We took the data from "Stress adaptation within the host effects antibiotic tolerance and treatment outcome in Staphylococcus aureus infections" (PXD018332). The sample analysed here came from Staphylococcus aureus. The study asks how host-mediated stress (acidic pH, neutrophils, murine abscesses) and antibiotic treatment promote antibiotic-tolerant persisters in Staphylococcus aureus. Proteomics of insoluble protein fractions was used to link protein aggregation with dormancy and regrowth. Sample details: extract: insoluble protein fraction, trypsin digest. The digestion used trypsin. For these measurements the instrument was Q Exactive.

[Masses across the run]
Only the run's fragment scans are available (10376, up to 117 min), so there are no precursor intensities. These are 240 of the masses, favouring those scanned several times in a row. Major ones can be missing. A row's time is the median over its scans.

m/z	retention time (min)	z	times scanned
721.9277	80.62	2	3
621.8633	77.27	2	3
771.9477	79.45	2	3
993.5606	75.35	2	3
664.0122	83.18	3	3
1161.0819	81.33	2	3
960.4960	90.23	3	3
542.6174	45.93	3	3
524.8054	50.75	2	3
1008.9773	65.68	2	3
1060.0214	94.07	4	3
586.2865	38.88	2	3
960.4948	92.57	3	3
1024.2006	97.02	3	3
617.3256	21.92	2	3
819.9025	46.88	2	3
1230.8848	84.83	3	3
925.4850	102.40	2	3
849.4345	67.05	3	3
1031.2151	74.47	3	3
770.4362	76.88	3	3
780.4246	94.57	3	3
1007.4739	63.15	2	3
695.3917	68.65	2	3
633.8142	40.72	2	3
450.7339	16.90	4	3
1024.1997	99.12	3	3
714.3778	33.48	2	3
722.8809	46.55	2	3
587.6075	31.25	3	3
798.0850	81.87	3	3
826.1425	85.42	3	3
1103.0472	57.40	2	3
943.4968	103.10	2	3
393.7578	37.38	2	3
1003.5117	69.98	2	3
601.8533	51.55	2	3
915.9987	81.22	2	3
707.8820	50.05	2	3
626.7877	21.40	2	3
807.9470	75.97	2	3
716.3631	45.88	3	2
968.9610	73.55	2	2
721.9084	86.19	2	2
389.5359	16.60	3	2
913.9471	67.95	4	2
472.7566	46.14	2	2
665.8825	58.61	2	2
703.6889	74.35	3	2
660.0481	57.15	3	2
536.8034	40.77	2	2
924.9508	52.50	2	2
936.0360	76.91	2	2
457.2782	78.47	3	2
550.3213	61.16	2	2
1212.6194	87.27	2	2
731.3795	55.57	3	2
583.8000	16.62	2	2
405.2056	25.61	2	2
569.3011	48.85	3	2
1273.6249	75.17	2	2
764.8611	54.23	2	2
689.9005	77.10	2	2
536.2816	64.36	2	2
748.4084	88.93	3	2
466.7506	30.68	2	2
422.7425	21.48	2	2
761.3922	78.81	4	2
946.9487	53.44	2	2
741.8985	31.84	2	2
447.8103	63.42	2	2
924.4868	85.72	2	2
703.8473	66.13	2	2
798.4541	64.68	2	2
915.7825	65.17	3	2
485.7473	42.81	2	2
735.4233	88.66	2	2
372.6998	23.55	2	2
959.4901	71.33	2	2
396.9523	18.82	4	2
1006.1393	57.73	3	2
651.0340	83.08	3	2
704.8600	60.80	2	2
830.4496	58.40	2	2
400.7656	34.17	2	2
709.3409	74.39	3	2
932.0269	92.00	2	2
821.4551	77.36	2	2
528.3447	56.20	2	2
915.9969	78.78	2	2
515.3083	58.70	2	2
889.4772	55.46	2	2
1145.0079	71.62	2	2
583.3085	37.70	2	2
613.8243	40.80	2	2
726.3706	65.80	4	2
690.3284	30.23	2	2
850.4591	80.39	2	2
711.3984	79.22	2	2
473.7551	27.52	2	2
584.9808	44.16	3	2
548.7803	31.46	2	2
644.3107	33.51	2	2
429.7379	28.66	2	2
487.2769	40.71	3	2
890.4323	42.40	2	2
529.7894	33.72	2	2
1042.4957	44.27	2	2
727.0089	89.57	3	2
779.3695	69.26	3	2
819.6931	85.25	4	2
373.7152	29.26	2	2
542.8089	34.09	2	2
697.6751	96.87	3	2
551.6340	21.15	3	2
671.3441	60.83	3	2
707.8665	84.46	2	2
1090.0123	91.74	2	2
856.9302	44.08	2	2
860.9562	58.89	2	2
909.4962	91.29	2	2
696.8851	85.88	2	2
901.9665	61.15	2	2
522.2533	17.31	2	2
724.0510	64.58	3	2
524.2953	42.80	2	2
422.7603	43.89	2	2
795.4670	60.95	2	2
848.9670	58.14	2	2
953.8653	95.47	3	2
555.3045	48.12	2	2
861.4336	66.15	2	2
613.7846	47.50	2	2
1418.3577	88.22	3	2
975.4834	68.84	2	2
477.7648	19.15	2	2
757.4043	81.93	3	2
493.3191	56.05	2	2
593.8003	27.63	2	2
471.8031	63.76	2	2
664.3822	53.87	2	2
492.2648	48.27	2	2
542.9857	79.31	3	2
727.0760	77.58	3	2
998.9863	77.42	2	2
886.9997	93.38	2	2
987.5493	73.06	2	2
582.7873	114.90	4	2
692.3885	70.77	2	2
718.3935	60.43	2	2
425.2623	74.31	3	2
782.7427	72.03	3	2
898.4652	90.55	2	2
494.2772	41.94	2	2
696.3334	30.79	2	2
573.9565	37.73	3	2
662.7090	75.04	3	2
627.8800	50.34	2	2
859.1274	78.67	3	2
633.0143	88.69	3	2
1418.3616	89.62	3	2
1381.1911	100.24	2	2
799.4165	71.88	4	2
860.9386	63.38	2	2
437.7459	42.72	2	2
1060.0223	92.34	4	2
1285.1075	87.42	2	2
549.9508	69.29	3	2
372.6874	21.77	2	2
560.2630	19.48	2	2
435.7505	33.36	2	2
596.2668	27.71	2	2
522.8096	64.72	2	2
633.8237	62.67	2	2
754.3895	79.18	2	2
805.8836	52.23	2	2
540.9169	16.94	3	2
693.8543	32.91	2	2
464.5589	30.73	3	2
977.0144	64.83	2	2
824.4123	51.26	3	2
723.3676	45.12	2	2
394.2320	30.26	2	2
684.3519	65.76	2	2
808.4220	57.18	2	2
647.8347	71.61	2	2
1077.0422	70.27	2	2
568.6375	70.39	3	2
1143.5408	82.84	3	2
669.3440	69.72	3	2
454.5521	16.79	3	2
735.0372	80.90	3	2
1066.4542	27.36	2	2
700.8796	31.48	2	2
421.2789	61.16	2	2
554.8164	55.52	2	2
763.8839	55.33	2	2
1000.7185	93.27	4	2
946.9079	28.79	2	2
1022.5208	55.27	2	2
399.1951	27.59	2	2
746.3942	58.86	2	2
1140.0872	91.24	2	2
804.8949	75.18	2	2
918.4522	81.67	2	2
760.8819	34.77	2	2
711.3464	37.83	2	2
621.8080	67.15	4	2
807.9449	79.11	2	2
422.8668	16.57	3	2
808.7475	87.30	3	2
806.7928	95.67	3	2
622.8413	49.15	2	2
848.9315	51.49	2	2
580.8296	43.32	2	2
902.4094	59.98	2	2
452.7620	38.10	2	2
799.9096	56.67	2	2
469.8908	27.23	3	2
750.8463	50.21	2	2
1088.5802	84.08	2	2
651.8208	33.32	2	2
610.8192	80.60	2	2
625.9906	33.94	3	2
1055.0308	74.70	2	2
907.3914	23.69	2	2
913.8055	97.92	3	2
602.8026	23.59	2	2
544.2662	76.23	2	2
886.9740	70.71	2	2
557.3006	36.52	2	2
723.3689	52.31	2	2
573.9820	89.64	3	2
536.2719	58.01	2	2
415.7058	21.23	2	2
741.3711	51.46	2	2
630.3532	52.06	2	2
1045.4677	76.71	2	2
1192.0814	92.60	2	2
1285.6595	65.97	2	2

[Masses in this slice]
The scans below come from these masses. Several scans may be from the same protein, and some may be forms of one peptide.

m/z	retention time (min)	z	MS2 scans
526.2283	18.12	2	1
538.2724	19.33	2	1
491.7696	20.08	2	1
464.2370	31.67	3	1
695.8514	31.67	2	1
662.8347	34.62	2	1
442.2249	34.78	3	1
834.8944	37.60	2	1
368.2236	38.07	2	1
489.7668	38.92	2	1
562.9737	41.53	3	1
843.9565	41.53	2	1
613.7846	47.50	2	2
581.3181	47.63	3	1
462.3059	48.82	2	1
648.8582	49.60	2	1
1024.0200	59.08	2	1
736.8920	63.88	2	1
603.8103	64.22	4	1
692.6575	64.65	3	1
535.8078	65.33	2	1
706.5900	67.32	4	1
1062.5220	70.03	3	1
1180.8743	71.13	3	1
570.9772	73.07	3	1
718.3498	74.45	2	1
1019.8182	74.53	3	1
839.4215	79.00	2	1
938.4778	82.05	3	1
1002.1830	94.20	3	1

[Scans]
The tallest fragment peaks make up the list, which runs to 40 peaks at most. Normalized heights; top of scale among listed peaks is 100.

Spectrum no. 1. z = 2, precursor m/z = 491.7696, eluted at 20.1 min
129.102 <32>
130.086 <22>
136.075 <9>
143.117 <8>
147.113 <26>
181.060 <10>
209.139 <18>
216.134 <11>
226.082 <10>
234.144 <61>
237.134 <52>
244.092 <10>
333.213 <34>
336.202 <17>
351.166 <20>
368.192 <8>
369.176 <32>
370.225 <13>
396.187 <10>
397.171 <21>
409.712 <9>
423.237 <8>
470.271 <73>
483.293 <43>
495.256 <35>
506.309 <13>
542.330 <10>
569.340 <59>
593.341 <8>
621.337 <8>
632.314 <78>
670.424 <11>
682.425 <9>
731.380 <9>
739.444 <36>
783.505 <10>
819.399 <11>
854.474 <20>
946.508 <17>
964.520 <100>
Peptide: QDGLVHVSK
Posterior probability: 0.99
From: RNA-binding transcriptional accessory protein (AS572_13410, A0AAP7YS78)
Annotated peaks:
mz,ion
129.102,y1-H2O
130.086,y1-NH3
147.113,y1
209.139,int. VH-CO
216.134,y2-H2O
226.082,b2-H2O
234.144,y2
237.134,int. VH
244.092,b2
333.213,y3
336.202,int. VHV
370.225,y7++
396.187,b4-H2O
397.171,b4-NH3
409.712,b8-H2O++
423.237,int. VHVS
470.271,y4
495.256,b5-H2O
569.340,y5
632.314,b6-H2O
682.425,y6
731.380,b7-H2O
739.444,y7
819.399,b8-NH3
854.474,y8

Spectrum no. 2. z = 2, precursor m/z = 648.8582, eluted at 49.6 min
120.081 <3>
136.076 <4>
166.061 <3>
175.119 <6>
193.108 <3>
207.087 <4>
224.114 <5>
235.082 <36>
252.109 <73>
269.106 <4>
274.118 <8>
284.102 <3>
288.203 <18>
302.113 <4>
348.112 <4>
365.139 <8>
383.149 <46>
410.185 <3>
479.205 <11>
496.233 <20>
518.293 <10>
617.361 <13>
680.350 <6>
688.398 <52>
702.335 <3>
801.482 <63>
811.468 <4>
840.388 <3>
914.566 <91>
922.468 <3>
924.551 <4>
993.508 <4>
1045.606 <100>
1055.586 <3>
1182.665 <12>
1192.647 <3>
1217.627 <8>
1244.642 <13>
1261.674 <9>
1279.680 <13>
Peptide: NHMLIAVTELR
Posterior probability: 0.99
From: Probable glycine dehydrogenase (decarboxylating) subunit 1 (gcvPA, P64217)
Annotated peaks:
mz,ion
175.119,y1
224.114,a2
235.082,b2-NH3
252.109,b2
269.106,int. HM
288.203,y2
365.139,b3-H2O
383.149,b3
479.205,b4-NH3
496.233,b4
518.293,y4
617.361,y5
680.350,b6
688.398,y6
801.482,y7
914.566,y8
1045.606,y9
1182.665,y10

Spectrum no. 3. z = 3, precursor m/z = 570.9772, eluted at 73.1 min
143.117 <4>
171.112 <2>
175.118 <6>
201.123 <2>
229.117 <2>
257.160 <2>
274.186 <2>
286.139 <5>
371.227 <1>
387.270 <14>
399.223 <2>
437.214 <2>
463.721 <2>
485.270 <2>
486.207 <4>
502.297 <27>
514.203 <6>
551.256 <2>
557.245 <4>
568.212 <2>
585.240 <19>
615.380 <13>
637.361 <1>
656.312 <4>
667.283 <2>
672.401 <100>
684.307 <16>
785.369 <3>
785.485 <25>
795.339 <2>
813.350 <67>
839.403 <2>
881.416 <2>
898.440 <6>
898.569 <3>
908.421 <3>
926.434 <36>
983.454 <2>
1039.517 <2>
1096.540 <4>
Peptide: DFNHAVEIIGIDIVR
Posterior probability: 0.99
From: Pantothenate synthetase (panC, P65658)
Annotated peaks:
mz,ion
143.117,int. AV-CO
171.112,int. AV
175.118,y1
201.123,int. VE-CO
229.117,int. VE
257.160,y2-NH3
274.186,y2
286.139,int. GID
387.270,y3
399.223,int. IGID
437.214,int. HAVE
463.721,b8++
485.270,y4-NH3
486.207,a4
502.297,y4
514.203,b4
557.245,a5
568.212,b5-NH3
585.240,b5
615.380,y5
656.312,a6
667.283,b6-NH3
672.401,y6
684.307,b6
785.485,y7
795.339,b7-H2O
813.350,b7
898.440,a8
898.569,y8
908.421,b8-H2O
926.434,b8
1039.517,b9
1096.540,b10

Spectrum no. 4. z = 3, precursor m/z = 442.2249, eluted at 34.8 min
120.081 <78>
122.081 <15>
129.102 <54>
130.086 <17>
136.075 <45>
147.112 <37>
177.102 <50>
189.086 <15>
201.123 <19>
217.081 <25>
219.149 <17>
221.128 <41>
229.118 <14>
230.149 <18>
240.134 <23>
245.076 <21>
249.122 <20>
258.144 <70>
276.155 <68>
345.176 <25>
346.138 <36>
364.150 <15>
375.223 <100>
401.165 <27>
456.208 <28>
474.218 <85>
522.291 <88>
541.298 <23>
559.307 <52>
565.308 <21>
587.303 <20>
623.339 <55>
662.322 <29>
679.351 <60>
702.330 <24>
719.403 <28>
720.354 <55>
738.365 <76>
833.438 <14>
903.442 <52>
Peptide: TKDEIDTFVEK
Posterior probability: 0.99
From: Probable glycine dehydrogenase (decarboxylating) subunit 1 (gcvPA, P64217)
Annotated peaks:
mz,ion
120.081,imm. F
129.102,y1-H2O
130.086,y1-NH3
147.112,y1
189.086,int. DT-CO
201.123,int. ID-CO
217.081,int. DT
221.128,int. TF-CO
229.118,int. ID
230.149,b2
245.076,int. DE
249.122,int. TF
258.144,y2-H2O
276.155,y2
345.176,b3
346.138,int. DTF-H2O
364.150,int. DTF
375.223,y3
456.208,b4-H2O
474.218,b4
522.291,y4
559.307,a5
587.303,b5
623.339,y5
702.330,b6
720.354,y6-H2O
738.365,y6
833.438,y7-H2O

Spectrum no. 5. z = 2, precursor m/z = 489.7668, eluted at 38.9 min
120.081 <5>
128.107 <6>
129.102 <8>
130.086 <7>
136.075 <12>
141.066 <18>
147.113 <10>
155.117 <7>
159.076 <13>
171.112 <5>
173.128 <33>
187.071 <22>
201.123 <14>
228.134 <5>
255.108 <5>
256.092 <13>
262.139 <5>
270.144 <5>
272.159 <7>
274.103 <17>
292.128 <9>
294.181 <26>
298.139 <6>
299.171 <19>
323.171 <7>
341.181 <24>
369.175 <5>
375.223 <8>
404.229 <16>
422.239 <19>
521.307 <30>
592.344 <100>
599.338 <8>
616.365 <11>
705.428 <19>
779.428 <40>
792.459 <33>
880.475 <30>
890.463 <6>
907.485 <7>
Peptide: ADSIAVQFK
Posterior probability: 0.99
From: Radical SAM core domain-containing protein (EP54_09050, A0A2C9TUY4)
Annotated peaks:
mz,ion
120.081,imm. F
129.102,y1-H2O
130.086,y1-NH3
147.113,y1
159.076,a2
171.112,int. AV
173.128,int. SI-CO
187.071,b2
201.123,int. SI
228.134,int. VQ
256.092,b3-H2O
272.159,int. SIA
274.103,b3
294.181,y2
299.171,int. AVQ
369.175,b4-H2O
404.229,y3-H2O
422.239,y3
521.307,y4
592.344,y5
705.428,y6
792.459,y7
890.463,y8-NH3
907.485,y8

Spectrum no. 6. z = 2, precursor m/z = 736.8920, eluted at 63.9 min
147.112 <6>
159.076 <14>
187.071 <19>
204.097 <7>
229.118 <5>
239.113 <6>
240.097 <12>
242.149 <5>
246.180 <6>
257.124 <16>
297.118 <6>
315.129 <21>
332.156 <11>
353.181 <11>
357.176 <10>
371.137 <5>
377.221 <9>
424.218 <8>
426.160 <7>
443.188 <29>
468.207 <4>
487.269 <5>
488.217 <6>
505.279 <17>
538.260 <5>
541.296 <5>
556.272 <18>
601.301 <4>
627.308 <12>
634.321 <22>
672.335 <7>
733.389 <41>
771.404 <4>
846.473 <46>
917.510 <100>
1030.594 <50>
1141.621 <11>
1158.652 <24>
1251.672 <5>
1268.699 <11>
Peptide: DAQQLAIVEQMVK
Posterior probability: 0.99
From: Pantothenate synthetase (panC, P65658)
Annotated peaks:
mz,ion
147.112,y1
159.076,a2
187.071,b2
229.118,int. VE
242.149,int. QL
246.180,y2
257.124,int. QQ
297.118,b3-H2O
315.129,b3
357.176,int. VEQ
377.221,y3
426.160,b4-NH3
443.188,b4
487.269,y4-H2O
488.217,int. VEQM
505.279,y4
538.260,b5-H2O
556.272,b5
627.308,b6
634.321,y5
733.389,y6
846.473,y7
917.510,y8
1030.594,y9
1141.621,y10-NH3
1158.652,y10
1268.699,y11-H2O

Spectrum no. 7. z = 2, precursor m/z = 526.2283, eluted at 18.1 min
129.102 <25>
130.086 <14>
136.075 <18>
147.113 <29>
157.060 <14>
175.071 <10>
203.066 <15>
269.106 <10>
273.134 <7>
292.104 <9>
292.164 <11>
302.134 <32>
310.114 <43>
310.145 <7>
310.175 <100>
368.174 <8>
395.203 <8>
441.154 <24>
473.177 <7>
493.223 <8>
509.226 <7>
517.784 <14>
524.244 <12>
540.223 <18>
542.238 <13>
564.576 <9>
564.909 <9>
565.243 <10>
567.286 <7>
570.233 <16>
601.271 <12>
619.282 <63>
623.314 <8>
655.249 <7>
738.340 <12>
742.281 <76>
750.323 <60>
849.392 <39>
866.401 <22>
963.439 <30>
Peptide: SDVMHGDYK
Posterior probability: 0.99
From: Lipoteichoic acid synthase (ltaS, Q99VQ4)
Annotated peaks:
mz,ion
129.102,y1-H2O
130.086,y1-NH3
136.075,imm. Y
147.113,y1
175.071,a2
203.066,b2
269.106,int. MH
292.164,y2-H2O
302.134,b3
310.114,int. HGD
310.145,y5++
310.175,y2
368.174,int. VMH
441.154,int. MHGD
473.177,int. HGDY
542.238,a5
570.233,b5
601.271,y5-H2O
619.282,y5
742.281,b7
750.323,y6
849.392,y7

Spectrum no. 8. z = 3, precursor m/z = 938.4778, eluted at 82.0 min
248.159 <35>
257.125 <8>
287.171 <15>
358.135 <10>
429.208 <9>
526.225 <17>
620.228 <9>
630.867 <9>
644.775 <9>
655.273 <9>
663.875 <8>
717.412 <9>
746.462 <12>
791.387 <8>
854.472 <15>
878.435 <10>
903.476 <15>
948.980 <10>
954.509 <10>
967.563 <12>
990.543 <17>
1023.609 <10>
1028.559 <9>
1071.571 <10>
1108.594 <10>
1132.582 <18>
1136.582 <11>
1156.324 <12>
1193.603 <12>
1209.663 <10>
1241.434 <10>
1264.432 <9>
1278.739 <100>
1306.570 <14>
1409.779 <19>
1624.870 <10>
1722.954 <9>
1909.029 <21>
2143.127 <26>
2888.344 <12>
Peptide: SGGINNEYAGQVDVMPTILHLAGIDTK
Posterior probability: 0.90
From: Lipoteichoic acid synthase (ltaS, Q99VQ4)
Annotated peaks:
mz,ion
248.159,y2
257.125,int. AGQ
358.135,int. NNE
429.208,b5
526.225,b6-NH3
630.867,y12-H2O++
655.273,b7-NH3
717.412,y7
854.472,y8
954.509,y18++
967.563,y9
1071.571,y20++
1278.739,y12
1409.779,y13
1722.954,y16

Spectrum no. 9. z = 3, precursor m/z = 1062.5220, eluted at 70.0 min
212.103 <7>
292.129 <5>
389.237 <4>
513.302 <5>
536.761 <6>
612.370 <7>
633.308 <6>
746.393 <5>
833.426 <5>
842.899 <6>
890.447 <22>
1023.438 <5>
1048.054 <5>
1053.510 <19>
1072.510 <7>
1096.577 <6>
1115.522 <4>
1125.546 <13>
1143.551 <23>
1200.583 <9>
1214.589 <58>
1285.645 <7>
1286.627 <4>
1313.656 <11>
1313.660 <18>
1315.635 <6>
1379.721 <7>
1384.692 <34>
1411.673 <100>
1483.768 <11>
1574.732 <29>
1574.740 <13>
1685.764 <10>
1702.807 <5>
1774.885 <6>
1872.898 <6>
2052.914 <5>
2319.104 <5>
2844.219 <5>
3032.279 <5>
Peptide: KLEAAVDDETAAVAVQYPNFYGSIEDLEK
Posterior probability: 0.99
From: Probable glycine dehydrogenase (decarboxylating) subunit 1 (gcvPA, P64217)
Annotated peaks:
mz,ion
212.103,int. PN
292.129,int. QY
389.237,y3
513.302,b5
536.761,b10++
612.370,b6
633.308,y5
746.393,y6
833.426,y7
842.899,y14-H2O++
890.447,y8
1053.510,y9
1072.510,b10
1125.546,b11-H2O
1143.551,b11
1200.583,y10
1214.589,b12
1313.660,b13
1384.692,b14
1411.673,y12
1483.768,b15
1574.740,y13
1685.764,y14-NH3
1702.807,y14
1774.885,b17
1872.898,y16

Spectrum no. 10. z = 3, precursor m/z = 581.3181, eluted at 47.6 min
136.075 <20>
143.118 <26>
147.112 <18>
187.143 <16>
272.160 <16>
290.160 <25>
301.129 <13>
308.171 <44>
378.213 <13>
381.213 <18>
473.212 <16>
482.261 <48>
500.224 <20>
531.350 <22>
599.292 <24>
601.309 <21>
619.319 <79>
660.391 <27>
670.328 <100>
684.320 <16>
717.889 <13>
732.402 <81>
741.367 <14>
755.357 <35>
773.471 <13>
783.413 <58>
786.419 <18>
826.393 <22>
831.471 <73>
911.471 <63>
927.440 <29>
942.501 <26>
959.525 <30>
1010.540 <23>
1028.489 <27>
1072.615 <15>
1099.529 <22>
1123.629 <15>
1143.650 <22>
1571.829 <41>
Peptide: GLHYQALQVLHTYAK
Posterior probability: 0.99
From: Probable glycine dehydrogenase (decarboxylating) subunit 1 (gcvPA, P64217)
Annotated peaks:
mz,ion
136.075,imm. Y
143.118,a2
147.112,y1
290.160,b3-H2O
301.129,int. HY
308.171,b3
381.213,y3
473.212,int. HTYA
482.261,y4
500.224,int. HYQA
599.292,b5
601.309,y5-H2O
619.319,y5
670.328,b6
717.889,y12++
732.402,y6
783.413,b7
786.419,y13++
831.471,y7
911.471,b8
942.501,y8-NH3
959.525,y8
1010.540,b9
1072.615,y9
1123.629,b10
1143.650,y10
1571.829,y13
Probably mixed in: GITITSAATTAAWEGHR, charge 3, m/z 581.63; its peaks: b3 272.160, y5 684.320, y6 755.357, y7 826.393, y8 927.440, y9 1028.489, y10 1099.529

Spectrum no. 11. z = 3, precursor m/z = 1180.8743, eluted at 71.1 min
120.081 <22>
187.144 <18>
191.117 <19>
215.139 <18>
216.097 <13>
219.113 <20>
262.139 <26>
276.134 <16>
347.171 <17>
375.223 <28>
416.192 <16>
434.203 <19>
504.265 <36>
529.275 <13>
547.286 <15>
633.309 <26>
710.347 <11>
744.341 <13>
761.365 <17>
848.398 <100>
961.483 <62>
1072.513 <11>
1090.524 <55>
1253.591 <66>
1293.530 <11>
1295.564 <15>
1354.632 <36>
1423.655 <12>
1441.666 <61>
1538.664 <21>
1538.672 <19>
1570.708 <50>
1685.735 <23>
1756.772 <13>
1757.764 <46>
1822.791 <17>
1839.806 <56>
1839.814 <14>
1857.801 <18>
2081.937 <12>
Peptide: AFQSLYNGHYNQDFATIESTYELSQEELDK
Posterior probability: 0.99
From: ATP synthase subunit delta (atpH, P63658)
Annotated peaks:
mz,ion
120.081,imm. F
187.144,int. TI-CO
191.117,a2
215.139,int. TI
216.097,int. QS
219.113,b2
262.139,y2
276.134,int. FQ
347.171,b3
375.223,y3
416.192,b4-H2O
434.203,b4
504.265,y4
529.275,b5-H2O
547.286,b5
633.309,y5
710.347,b6
744.341,y6-NH3
761.365,y6
848.398,y7
961.483,y8
1072.513,y9-H2O
1090.524,y9
1253.591,y10
1354.632,y11
1441.666,y12
1538.664,b13
1570.708,y13
1685.735,b14
1756.772,b15
1839.806,b16-H2O
1857.801,b16
2081.937,b18-H2O

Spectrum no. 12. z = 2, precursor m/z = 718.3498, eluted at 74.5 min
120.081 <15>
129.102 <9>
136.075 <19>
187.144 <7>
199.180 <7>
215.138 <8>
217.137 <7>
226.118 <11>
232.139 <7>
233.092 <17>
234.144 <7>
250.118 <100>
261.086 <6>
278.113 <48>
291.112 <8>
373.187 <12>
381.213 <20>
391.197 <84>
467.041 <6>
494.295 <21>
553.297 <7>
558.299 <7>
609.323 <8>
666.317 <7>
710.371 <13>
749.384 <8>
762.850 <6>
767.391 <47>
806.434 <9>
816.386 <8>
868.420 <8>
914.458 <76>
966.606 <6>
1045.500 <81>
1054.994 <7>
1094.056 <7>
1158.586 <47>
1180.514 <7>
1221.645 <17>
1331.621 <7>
Peptide: NYLMFGTDLFSK
Posterior probability: 0.99
From: Lipoteichoic acid synthase (ltaS, Q99VQ4)
Annotated peaks:
mz,ion
120.081,imm. F
129.102,y1-H2O
136.075,imm. Y
234.144,y2
250.118,a2
261.086,b2-NH3
278.113,b2
373.187,b3-H2O
381.213,y3
391.197,b3
494.295,y4
609.323,y5
710.371,y6
749.384,y7-H2O
767.391,y7
914.458,y8
1045.500,y9
1158.586,y10

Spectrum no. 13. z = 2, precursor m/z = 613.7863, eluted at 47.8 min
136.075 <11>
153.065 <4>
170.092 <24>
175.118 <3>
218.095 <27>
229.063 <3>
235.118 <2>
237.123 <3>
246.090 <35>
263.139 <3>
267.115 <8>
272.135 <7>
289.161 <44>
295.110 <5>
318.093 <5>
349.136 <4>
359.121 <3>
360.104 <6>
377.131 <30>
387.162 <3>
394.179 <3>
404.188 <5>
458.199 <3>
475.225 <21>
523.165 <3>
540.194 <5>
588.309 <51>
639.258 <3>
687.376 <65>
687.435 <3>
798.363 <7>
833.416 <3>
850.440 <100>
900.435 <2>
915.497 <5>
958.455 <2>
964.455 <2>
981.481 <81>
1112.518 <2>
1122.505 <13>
Peptide: NMMYVLADNR
Posterior probability: 0.99
From: ATP synthase subunit delta (atpH, P63658)
Annotated peaks:
mz,ion
136.075,imm. Y
175.118,y1
218.095,a2
229.063,b2-NH3
246.090,b2
263.139,int. YV
267.115,int. MY-CO
272.135,y2-NH3
289.161,y2
295.110,int. MY
349.136,a3
359.121,b3-H2O
360.104,b3-NH3
377.131,b3
387.162,y3-NH3
394.179,int. MYV
404.188,y3
458.199,y4-NH3
475.225,y4
523.165,b4-NH3
540.194,b4
588.309,y5
639.258,b5
687.376,y6
833.416,y7-NH3
850.440,y7
964.455,y8-NH3
981.481,y8
1112.518,y9

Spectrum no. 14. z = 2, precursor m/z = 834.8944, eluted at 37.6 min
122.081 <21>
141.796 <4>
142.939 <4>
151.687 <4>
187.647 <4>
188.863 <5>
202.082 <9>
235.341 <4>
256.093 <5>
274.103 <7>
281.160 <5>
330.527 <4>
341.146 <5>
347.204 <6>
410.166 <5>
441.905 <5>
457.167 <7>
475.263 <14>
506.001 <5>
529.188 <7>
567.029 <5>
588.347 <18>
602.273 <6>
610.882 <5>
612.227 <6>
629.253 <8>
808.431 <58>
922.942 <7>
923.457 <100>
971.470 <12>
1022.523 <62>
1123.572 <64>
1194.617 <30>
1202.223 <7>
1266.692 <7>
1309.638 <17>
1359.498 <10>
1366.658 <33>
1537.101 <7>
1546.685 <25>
Peptide: SNTGDATVDGYIQTAR
Posterior probability: 0.99
From: Lipoteichoic acid synthase (ltaS, Q99VQ4)
Annotated peaks:
mz,ion
202.082,b2
256.093,int. TGD-H2O
274.103,int. TGD
347.204,y3
457.167,b5-H2O
475.263,y4
529.188,b6-NH3
588.347,y5
629.253,b7-H2O
808.431,y7
923.457,y8
1022.523,y9
1123.572,y10
1194.617,y11
1309.638,y12
1366.658,y13

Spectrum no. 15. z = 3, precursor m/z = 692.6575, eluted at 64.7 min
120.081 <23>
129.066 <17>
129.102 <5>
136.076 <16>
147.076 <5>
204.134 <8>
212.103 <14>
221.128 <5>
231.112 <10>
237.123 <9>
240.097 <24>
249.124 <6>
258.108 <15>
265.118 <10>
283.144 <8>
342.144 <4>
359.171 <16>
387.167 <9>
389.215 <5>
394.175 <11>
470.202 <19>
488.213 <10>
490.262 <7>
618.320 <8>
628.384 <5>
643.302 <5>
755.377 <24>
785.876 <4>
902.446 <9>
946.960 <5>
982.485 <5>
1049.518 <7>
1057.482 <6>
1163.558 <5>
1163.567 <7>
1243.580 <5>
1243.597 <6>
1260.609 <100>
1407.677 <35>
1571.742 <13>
Peptide: EQFTYFPNFFHQTGQGK
Posterior probability: 0.99
From: Lipoteichoic acid synthase (ltaS, Q99VQ4)
Annotated peaks:
mz,ion
120.081,imm. F
129.102,y1-H2O
136.076,imm. Y
204.134,y2
212.103,int. PN
221.128,int. FT-CO
231.112,int. FT-H2O
237.123,y5-NH3++
240.097,b2-H2O
249.124,int. FT
258.108,b2
265.118,int. TY
359.171,int. FPN
387.167,b3-H2O
389.215,y4
488.213,b4-H2O
490.262,y5
618.320,y6
643.302,int. PNFFH
755.377,y7
785.876,y13++
902.446,y8
1049.518,y9
1163.558,y10
1243.580,y11-NH3
1260.609,y11
1407.677,y12

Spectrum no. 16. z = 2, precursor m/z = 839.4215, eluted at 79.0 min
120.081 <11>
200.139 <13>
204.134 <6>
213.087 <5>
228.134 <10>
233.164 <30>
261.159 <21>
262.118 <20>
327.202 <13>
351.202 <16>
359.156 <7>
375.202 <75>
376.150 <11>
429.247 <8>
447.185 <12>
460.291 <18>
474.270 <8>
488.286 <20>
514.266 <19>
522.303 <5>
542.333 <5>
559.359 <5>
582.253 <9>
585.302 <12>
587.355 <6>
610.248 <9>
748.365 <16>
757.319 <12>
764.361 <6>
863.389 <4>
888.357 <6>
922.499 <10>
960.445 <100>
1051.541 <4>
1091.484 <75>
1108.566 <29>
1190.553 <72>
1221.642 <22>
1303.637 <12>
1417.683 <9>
Peptide: LFNIVMPDYAYFGK
Posterior probability: 0.99
From: Pantothenate synthetase (panC, P65658)
Annotated peaks:
mz,ion
120.081,imm. F
200.139,int. NI-CO
204.134,y2
213.087,int. PD
228.134,int. NI
233.164,a2
261.159,b2
262.118,int. FN
327.202,int. NIV
351.202,y3
375.202,b3
376.150,int. PDY
447.185,int. PDYA
460.291,a4
474.270,int. FNIV
488.286,b4
514.266,y4
559.359,a5
585.302,y5
587.355,b5
610.248,int. PDYAY
748.365,y6
757.319,int. PDYAYF
863.389,y7
960.445,y8
1091.484,y9
1190.553,y10
1303.637,y11
1417.683,y12

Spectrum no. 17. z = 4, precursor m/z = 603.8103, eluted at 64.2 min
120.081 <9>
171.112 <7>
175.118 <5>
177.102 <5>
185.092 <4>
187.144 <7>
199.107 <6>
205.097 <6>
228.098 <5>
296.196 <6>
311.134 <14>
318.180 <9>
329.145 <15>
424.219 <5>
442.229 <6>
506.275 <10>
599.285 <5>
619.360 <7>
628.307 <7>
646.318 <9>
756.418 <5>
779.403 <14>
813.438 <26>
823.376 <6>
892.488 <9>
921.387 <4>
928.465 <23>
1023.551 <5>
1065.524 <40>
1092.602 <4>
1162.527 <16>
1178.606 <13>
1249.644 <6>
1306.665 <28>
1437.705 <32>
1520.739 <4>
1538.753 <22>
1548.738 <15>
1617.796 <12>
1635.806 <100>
Peptide: SGTTIGFIPTMGALHDGHLTMVR
Posterior probability: 0.99
From: Pantothenate synthetase (panC, P65658)
Annotated peaks:
mz,ion
120.081,imm. F
171.112,int. IG
175.118,y1
177.102,int. GF-CO
199.107,int. PT
205.097,int. GF
228.098,b3-H2O
318.180,int. IGF
329.145,b4-H2O
442.229,b5-H2O
506.275,y4
619.360,y5
646.318,b7-H2O
756.418,y6
813.438,y7
928.465,y8
1065.524,y9
1178.606,y10
1249.644,y11
1306.665,y12
1437.705,y13
1520.739,y14-H2O
1538.753,y14
1617.796,y15-H2O
1635.806,y15

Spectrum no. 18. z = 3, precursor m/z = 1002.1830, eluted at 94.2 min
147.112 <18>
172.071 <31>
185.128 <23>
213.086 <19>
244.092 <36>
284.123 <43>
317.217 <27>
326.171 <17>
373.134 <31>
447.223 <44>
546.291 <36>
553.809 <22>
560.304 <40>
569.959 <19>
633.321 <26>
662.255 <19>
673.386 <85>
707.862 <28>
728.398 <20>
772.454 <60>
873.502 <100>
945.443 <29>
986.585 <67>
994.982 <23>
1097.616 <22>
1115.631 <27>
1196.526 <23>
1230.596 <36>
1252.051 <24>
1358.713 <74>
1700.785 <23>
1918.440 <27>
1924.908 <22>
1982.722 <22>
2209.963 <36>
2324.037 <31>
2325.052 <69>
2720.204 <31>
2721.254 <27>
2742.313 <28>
Peptide: ALFDVSLDTNNLETINEELTVINEAVK
Posterior probability: 0.99
From: ATP synthase subunit delta (atpH, P63658)
Annotated peaks:
mz,ion
147.112,y1
185.128,b2
244.092,int. NE
317.217,y3
373.134,int. NEE
447.223,b4
546.291,b5
560.304,y5
633.321,b6
673.386,y6
728.398,b7-H2O
772.454,y7
873.502,y8
986.585,y9
1097.616,y10-H2O
1115.631,y10
1358.713,y12
2742.313,b25-NH3

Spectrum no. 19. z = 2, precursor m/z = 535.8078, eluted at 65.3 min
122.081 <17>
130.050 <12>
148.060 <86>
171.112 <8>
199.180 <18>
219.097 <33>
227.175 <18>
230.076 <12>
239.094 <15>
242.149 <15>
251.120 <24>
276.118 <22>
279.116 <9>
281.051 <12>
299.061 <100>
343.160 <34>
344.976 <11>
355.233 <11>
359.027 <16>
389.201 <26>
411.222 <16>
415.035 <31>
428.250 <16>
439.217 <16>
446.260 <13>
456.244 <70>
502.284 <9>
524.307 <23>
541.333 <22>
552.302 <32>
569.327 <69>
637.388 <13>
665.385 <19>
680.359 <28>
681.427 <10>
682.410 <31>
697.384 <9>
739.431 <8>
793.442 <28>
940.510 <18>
Peptide: LIDNIIIGAE
Posterior probability: 0.99
From: Pantothenate synthetase (panC, P65658)
Annotated peaks:
mz,ion
130.050,y1-H2O
148.060,y1
171.112,int. IG
199.180,a2
219.097,y2
227.175,b2
230.076,int. DN
242.149,int. IGA
276.118,y3
343.160,int. IDN
355.233,int. IIGA
389.201,y4
428.250,a4
439.217,b4-NH3
456.244,b4
502.284,y5
541.333,a5
552.302,b5-NH3
569.327,b5
665.385,b6-NH3
682.410,b6

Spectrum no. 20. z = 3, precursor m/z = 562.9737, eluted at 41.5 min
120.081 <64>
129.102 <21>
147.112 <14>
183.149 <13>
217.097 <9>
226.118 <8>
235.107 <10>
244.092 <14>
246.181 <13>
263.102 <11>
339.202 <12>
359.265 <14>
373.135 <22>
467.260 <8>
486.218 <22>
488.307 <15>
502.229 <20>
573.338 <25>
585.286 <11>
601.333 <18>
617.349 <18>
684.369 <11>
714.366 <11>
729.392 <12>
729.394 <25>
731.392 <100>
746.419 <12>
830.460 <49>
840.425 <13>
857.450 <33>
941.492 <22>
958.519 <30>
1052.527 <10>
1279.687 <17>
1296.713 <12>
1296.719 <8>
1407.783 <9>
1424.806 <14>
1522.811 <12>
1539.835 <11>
Peptide: FDKPIQQVNEELVK
Posterior probability: 0.99
From: Probable glycine dehydrogenase (decarboxylating) subunit 1 (gcvPA, P64217)
Annotated peaks:
mz,ion
120.081,imm. F
129.102,y1-H2O
147.112,y1
235.107,a2
244.092,int. NE
246.181,y2
263.102,b2
339.202,int. PIQ
359.265,y3
373.135,int. NEE
467.260,int. PIQQ
486.218,int. NEEL
488.307,y4
573.338,a5
601.333,b5
617.349,y5
714.366,y6-NH3
729.394,b6
731.392,y6
830.460,y7
840.425,b7-NH3
857.450,b7
941.492,y8-NH3
958.519,y8
1279.687,y11-NH3
1296.713,y11
1407.783,y12-NH3
1424.806,y12
1539.835,y13

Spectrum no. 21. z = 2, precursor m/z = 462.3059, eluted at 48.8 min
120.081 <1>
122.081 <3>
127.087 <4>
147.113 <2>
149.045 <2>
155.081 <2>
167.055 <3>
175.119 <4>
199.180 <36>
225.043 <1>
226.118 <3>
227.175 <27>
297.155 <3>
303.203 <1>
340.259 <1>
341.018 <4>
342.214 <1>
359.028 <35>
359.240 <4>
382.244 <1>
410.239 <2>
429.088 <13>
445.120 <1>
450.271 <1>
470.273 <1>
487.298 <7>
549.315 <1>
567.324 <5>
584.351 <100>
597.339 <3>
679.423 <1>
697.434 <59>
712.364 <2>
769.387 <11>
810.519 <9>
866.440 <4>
Peptide: IILPQAIR
Posterior probability: 0.99
From: Cystine ABC transporter (Permease) (tcyB, A0A0E8KDD0)
Annotated peaks:
mz,ion
175.119,y1
199.180,a2
226.118,int. PQ
227.175,b2
297.155,int. PQA
340.259,b3
342.214,y3-NH3
359.240,y3
410.239,int. LPQA
470.273,y4-NH3
487.298,y4
567.324,y5-NH3
584.351,y5
697.434,y6
810.519,y7

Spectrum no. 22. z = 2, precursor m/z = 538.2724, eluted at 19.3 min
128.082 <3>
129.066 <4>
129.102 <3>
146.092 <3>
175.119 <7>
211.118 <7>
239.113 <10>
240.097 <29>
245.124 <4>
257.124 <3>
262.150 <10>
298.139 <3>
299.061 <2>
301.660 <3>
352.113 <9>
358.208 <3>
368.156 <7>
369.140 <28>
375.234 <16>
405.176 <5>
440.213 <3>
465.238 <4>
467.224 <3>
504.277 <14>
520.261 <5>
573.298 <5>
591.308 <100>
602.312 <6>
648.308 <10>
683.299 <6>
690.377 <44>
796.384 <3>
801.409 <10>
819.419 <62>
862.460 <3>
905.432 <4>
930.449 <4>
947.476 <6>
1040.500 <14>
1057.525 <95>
Peptide: QQEVSEISR
Posterior probability: 0.99
From: Replicative DNA helicase (dnaC_1, A0AB74Q1G1)
Annotated peaks:
mz,ion
175.119,y1
239.113,b2-H2O
240.097,b2-NH3
245.124,y2-NH3
257.124,b2
262.150,y2
358.208,y3-NH3
368.156,b3-H2O
369.140,b3-NH3
375.234,y3
465.238,y8-H2O++
467.224,b4-H2O
504.277,y4
573.298,y5-H2O
591.308,y5
683.299,b6-H2O
690.377,y6
796.384,b7-H2O
801.409,y7-H2O
819.419,y7
930.449,y8-NH3
947.476,y8

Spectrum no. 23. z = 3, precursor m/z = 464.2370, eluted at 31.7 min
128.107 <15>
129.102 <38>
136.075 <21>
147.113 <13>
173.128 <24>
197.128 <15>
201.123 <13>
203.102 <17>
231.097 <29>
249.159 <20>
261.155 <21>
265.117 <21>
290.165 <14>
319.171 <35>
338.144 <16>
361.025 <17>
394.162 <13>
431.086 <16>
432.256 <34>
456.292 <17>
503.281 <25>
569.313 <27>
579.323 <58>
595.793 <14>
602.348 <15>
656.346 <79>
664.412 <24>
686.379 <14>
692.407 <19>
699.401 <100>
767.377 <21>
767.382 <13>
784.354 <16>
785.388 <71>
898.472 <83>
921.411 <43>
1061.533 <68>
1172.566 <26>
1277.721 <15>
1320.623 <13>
Peptide: VTEYLESHISGR
Posterior probability: 0.99
From: Pantothenate synthetase (panC, P65658)
Annotated peaks:
mz,ion
136.075,imm. Y
173.128,a2
201.123,b2
203.102,int. TE-CO
231.097,int. TE
319.171,y3
394.162,int. TEY
432.256,y4
569.313,y5
595.793,y10++
656.346,y6
767.382,y7-H2O
785.388,y7
898.472,y8
1061.533,y9
1172.566,y10-H2O

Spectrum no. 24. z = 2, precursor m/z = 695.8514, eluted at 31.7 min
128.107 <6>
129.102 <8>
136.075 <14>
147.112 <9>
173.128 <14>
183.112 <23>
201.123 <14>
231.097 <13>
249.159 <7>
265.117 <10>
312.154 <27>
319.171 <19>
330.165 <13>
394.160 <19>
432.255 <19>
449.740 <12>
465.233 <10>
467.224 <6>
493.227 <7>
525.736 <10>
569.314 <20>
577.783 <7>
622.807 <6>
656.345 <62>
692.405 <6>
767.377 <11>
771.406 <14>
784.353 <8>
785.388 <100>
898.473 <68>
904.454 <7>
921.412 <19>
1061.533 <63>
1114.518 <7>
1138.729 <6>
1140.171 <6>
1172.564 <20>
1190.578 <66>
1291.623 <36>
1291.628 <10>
Same neutral mass as scan 23, in a different charge state and at about the same time. Recurring here: that scan's b2, y3, y4, y5, y6, y7, y8 and y9.
Peptide: VTEYLESHISGR
Posterior probability: 0.99
From: Pantothenate synthetase (panC, P65658)
Annotated peaks:
mz,ion
136.075,imm. Y
173.128,a2
183.112,b2-H2O
201.123,b2
231.097,int. TE
312.154,b3-H2O
319.171,y3
330.165,b3
394.160,int. TEY
432.255,y4
449.740,y8++
465.233,a4
467.224,int. LESH
493.227,b4
569.314,y5
656.345,y6
767.377,y7-H2O
785.388,y7
898.473,y8
1061.533,y9
1172.564,y10-H2O
1190.578,y10
1291.628,y11

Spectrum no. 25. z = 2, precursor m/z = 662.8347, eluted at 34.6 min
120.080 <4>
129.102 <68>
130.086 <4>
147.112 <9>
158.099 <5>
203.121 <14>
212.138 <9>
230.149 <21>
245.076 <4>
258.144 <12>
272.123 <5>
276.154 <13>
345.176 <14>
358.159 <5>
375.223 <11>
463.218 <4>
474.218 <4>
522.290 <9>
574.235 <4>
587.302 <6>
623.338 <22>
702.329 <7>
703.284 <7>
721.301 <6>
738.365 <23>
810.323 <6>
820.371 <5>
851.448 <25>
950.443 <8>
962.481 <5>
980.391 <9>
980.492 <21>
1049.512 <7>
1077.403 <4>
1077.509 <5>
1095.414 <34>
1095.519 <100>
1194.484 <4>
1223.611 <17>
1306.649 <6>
The same neutral mass as scan 4, at another charge and at about the same time. Shared peaks include that scan's b5, b6, y1, y2, y3, y4, y5 and y6.
Peptide: TKDEIDTFVEK
Posterior probability: 0.99
From: Probable glycine dehydrogenase (decarboxylating) subunit 1 (gcvPA, P64217)
Annotated peaks:
mz,ion
120.080,imm. F
129.102,y1-H2O
130.086,y1-NH3
147.112,y1
212.138,b2-H2O
230.149,b2
245.076,int. DE
258.144,y2-H2O
276.154,y2
345.176,b3
358.159,int. DEI
375.223,y3
463.218,int. DTFV
474.218,b4
522.290,y4
587.302,b5
623.338,y5
702.329,b6
738.365,y6
851.448,y7
950.443,b8
962.481,y8-H2O
980.492,y8
1049.512,b9
1077.509,y9-H2O
1095.519,y9
1223.611,y10

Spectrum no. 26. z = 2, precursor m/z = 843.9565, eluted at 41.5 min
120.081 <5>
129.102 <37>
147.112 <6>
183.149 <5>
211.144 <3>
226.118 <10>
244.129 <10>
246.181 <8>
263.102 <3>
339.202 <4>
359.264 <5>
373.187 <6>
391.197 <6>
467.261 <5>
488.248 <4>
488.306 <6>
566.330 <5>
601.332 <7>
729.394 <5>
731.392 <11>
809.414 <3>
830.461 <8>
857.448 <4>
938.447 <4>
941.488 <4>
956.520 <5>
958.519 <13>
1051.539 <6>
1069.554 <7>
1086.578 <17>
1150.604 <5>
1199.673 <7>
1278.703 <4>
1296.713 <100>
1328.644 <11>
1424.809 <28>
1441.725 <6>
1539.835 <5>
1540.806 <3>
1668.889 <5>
The same neutral mass as scan 20, at another charge and at about the same time. Recurring here: that scan's y3, y4, y6, y7, y8, y11, y12 and y13.
Peptide: FDKPIQQVNEELVK
Posterior probability: 0.99
From: Probable glycine dehydrogenase (decarboxylating) subunit 1 (gcvPA, P64217)
Annotated peaks:
mz,ion
120.081,imm. F
129.102,y1-H2O
147.112,y1
183.149,int. PI-CO
211.144,int. PI
244.129,int. DK
246.181,y2
263.102,b2
339.202,int. PIQ
359.264,y3
373.187,b3-H2O
391.197,b3
467.261,int. PIQQ
488.248,b4
488.306,y4
566.330,int. PIQQV
601.332,b5
729.394,b6
731.392,y6
830.461,y7
857.448,b7
941.488,y8-NH3
956.520,b8
958.519,y8
1069.554,y9-NH3
1086.578,y9
1278.703,y11-H2O
1296.713,y11
1328.644,b11
1424.809,y12
1441.725,b12
1539.835,y13
1540.806,b13

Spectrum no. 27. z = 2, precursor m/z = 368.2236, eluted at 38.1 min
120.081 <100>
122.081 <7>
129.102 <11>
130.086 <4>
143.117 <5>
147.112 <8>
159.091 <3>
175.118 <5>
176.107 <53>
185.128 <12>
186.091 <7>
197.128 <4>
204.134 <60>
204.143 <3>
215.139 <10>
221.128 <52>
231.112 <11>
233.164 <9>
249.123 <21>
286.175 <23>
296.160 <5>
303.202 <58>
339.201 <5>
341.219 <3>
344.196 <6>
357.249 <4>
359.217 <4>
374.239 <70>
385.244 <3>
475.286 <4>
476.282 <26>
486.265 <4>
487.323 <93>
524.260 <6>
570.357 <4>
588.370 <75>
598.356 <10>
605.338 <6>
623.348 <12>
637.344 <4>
Peptide: FTIAVGK
Posterior probability: 0.99
From: Replicative DNA helicase (dnaC_1, A0AB74Q1G1)
Annotated peaks:
mz,ion
120.081,imm. F
129.102,y1-H2O
130.086,y1-NH3
147.112,y1
185.128,int. IA
197.128,int. TI-H2O
204.134,y2
215.139,int. TI
221.128,a2
231.112,b2-H2O
249.123,b2
286.175,y3-NH3
303.202,y3
341.219,int. IAVG
344.196,b3-H2O
359.217,parent-H2O++
374.239,y4
385.244,int. TIAV
487.323,y5
570.357,y6-H2O
588.370,y6

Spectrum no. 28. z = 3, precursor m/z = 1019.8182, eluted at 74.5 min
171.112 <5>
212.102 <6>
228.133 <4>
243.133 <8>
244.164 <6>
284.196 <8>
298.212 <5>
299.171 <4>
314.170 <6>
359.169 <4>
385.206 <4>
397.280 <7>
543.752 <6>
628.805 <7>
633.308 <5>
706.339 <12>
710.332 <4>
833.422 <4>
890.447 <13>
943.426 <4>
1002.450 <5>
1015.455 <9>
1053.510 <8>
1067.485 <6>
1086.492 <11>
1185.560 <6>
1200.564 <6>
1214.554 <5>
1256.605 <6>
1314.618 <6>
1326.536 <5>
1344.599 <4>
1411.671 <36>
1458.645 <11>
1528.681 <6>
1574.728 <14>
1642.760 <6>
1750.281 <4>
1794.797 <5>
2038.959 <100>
Compared with scan 9, this peptide measures about 128.11 Da lighter. Recurring here: that scan's y5, y7, y8, y9, y12 and y13. Shifted by that mass: scan 9's b11 to 1015.455 (b10 here), b12 to 1086.492 (b11 here), b13 to 1185.560 (b12 here), b14 to 1256.605 (b13 here).
Peptide: LEAAVDDETAAVAVQYPNFYGSIEDLEK
Posterior probability: 0.90
From: Probable glycine dehydrogenase (decarboxylating) subunit 1 (gcvPA, P64217)
Annotated peaks:
mz,ion
171.112,int. AV
212.102,int. PN
228.133,int. VQ
243.133,b2
299.171,int. AVQ
314.170,b3
359.169,int. PNF
385.206,b4
633.308,y5
706.339,y12++
833.422,y7
890.447,y8
1015.455,b10
1053.510,y9
1086.492,b11
1185.560,b12
1256.605,b13
1314.618,y11
1411.671,y12
1574.728,y13

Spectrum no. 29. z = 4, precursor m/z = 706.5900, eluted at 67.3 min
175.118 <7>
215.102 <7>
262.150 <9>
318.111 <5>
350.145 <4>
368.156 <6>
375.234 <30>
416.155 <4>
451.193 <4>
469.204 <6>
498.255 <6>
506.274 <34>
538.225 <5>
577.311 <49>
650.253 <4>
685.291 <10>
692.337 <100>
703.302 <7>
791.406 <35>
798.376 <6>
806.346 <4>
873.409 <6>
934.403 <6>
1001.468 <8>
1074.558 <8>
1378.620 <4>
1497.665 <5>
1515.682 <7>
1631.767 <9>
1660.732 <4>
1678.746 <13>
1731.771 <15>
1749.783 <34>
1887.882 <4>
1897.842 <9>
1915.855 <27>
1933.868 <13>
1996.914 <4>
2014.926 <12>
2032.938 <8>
Peptide: ETHTSFLGAGVYDHYAPSVVDAMISR
Posterior probability: 0.99
From: Probable glycine dehydrogenase (decarboxylating) subunit 1 (gcvPA, P64217)
Annotated peaks:
mz,ion
175.118,y1
215.102,int. VD
262.150,y2
318.111,int. DAM
350.145,b3-H2O
368.156,b3
375.234,y3
416.155,int. YDH
451.193,b4-H2O
469.204,b4
498.255,int. PSVVD
506.274,y4
538.225,b5-H2O
577.311,y5
685.291,b6-H2O
692.337,y6
703.302,b6
791.406,y7
798.376,b7-H2O
873.409,b8
1001.468,b10
1074.558,y10
1378.620,b13
1497.665,b14-H2O
1515.682,b14
1660.732,b15-H2O
1678.746,b15
1731.771,b16-H2O
1749.783,b16
1915.855,b18-H2O
1933.868,b18
2014.926,b19-H2O
2032.938,b19

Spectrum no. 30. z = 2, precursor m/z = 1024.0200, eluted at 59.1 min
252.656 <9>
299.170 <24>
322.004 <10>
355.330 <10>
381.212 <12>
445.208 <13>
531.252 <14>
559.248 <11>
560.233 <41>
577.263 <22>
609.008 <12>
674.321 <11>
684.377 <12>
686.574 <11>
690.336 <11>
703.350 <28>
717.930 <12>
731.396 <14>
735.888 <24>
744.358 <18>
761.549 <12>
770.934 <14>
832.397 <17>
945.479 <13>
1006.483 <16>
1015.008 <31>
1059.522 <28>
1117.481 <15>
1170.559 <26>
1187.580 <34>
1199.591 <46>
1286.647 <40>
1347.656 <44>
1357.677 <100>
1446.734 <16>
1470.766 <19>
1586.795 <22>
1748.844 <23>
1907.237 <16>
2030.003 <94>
Peptide: QGIYDIAVQNIEHANYAK
Posterior probability: 0.99
From: Probable glycine dehydrogenase (decarboxylating) subunit 1 (gcvPA, P64217)
Annotated peaks:
mz,ion
299.170,b3
381.212,y3
445.208,b4-NH3
559.248,b5-H2O
560.233,b5-NH3
577.263,b5
690.336,b6
703.350,y6
735.888,y13++
744.358,b7-NH3
832.397,y7
945.479,y8
1015.008,parent-H2O++
1059.522,y9
1170.559,y10-NH3
1187.580,y10
1286.647,y11
1357.677,y12
1470.766,y13
1748.844,y15

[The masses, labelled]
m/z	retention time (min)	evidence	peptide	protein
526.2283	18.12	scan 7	SDVMHGDYK	ltaS
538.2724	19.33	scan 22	QQEVSEISR	Replicative DNA helicase (A0AB74Q1G1)
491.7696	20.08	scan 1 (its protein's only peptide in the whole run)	QDGLVHVSK	RNA-binding transcriptional accessory protein (A0AAP7YS78) (rests on one peptide)
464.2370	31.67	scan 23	VTEYLESHISGR	panC
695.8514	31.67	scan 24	VTEYLESHISGR	panC
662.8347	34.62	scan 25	TKDEIDTFVEK	gcvPA
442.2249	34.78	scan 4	TKDEIDTFVEK	gcvPA
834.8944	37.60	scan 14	SNTGDATVDGYIQTAR	ltaS
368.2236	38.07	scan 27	FTIAVGK	Replicative DNA helicase (A0AB74Q1G1)
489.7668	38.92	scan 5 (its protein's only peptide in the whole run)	ADSIAVQFK	Radical SAM core domain-containing protein (A0A2C9TUY4) (rests on one peptide)
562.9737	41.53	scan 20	FDKPIQQVNEELVK	gcvPA
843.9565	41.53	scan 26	FDKPIQQVNEELVK	gcvPA
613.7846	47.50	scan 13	NMMYVLADNR	atpH
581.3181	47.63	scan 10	GLHYQALQVLHTYAK	gcvPA
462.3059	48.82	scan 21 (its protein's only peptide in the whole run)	IILPQAIR	tcyB (rests on one peptide)
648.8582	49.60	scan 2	NHMLIAVTELR	gcvPA
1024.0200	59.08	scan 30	QGIYDIAVQNIEHANYAK	gcvPA
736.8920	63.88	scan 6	DAQQLAIVEQMVK	panC
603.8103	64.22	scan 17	SGTTIGFIPTMGALHDGHLTMVR	panC
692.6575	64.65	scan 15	EQFTYFPNFFHQTGQGK	ltaS
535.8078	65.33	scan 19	LIDNIIIGAE	panC
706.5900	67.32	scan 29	ETHTSFLGAGVYDHYAPSVVDAMISR	gcvPA
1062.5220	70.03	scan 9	KLEAAVDDETAAVAVQYPNFYGSIEDLEK	gcvPA
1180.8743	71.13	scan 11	AFQSLYNGHYNQDFATIESTYELSQEELDK	atpH
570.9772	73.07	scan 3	DFNHAVEIIGIDIVR	panC
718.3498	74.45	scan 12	NYLMFGTDLFSK	ltaS
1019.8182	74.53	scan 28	LEAAVDDETAAVAVQYPNFYGSIEDLEK	gcvPA
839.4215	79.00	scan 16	LFNIVMPDYAYFGK	panC
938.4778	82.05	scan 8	SGGINNEYAGQVDVMPTILHLAGIDTK	ltaS
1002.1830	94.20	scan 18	ALFDVSLDTNNLETINEELTVINEAVK	atpH

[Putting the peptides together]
- Scans 2, 4, 9, 10, 20, 25, 26, 28, 29 and 30: 8 peptides of Probable glycine dehydrogenase (decarboxylating) subunit 1 (gcvPA, P64217). These scans cover residues 68-93, 163-177, 198-226, 350-367, 390-403 and 421-442 of its 448 residues.
- Scans 3, 6, 16, 17, 19, 23 and 24: 6 peptides of Pantothenate synthetase (panC, P65658). These scans cover residues 21-43, 136-149, 151-178, 228-239 and 274-283 of its 283 residues.
- Scans 7, 8, 12, 14 and 15: 5 peptides of Lipoteichoic acid synthase (ltaS, Q99VQ4). These scans cover residues 283-299, 343-351, 431-446 and 516-554 of its 646 residues.
- Scans 11, 13 and 18: 3 peptides of ATP synthase subunit delta (atpH, P63658). These scans cover residues 11-37, 74-83 and 94-123 of its 179 residues.
- Scans 22 and 27: 2 peptides of Replicative DNA helicase (dnaC_1, A0AB74Q1G1). These scans cover residues 277-283 and 338-346 of its 466 residues.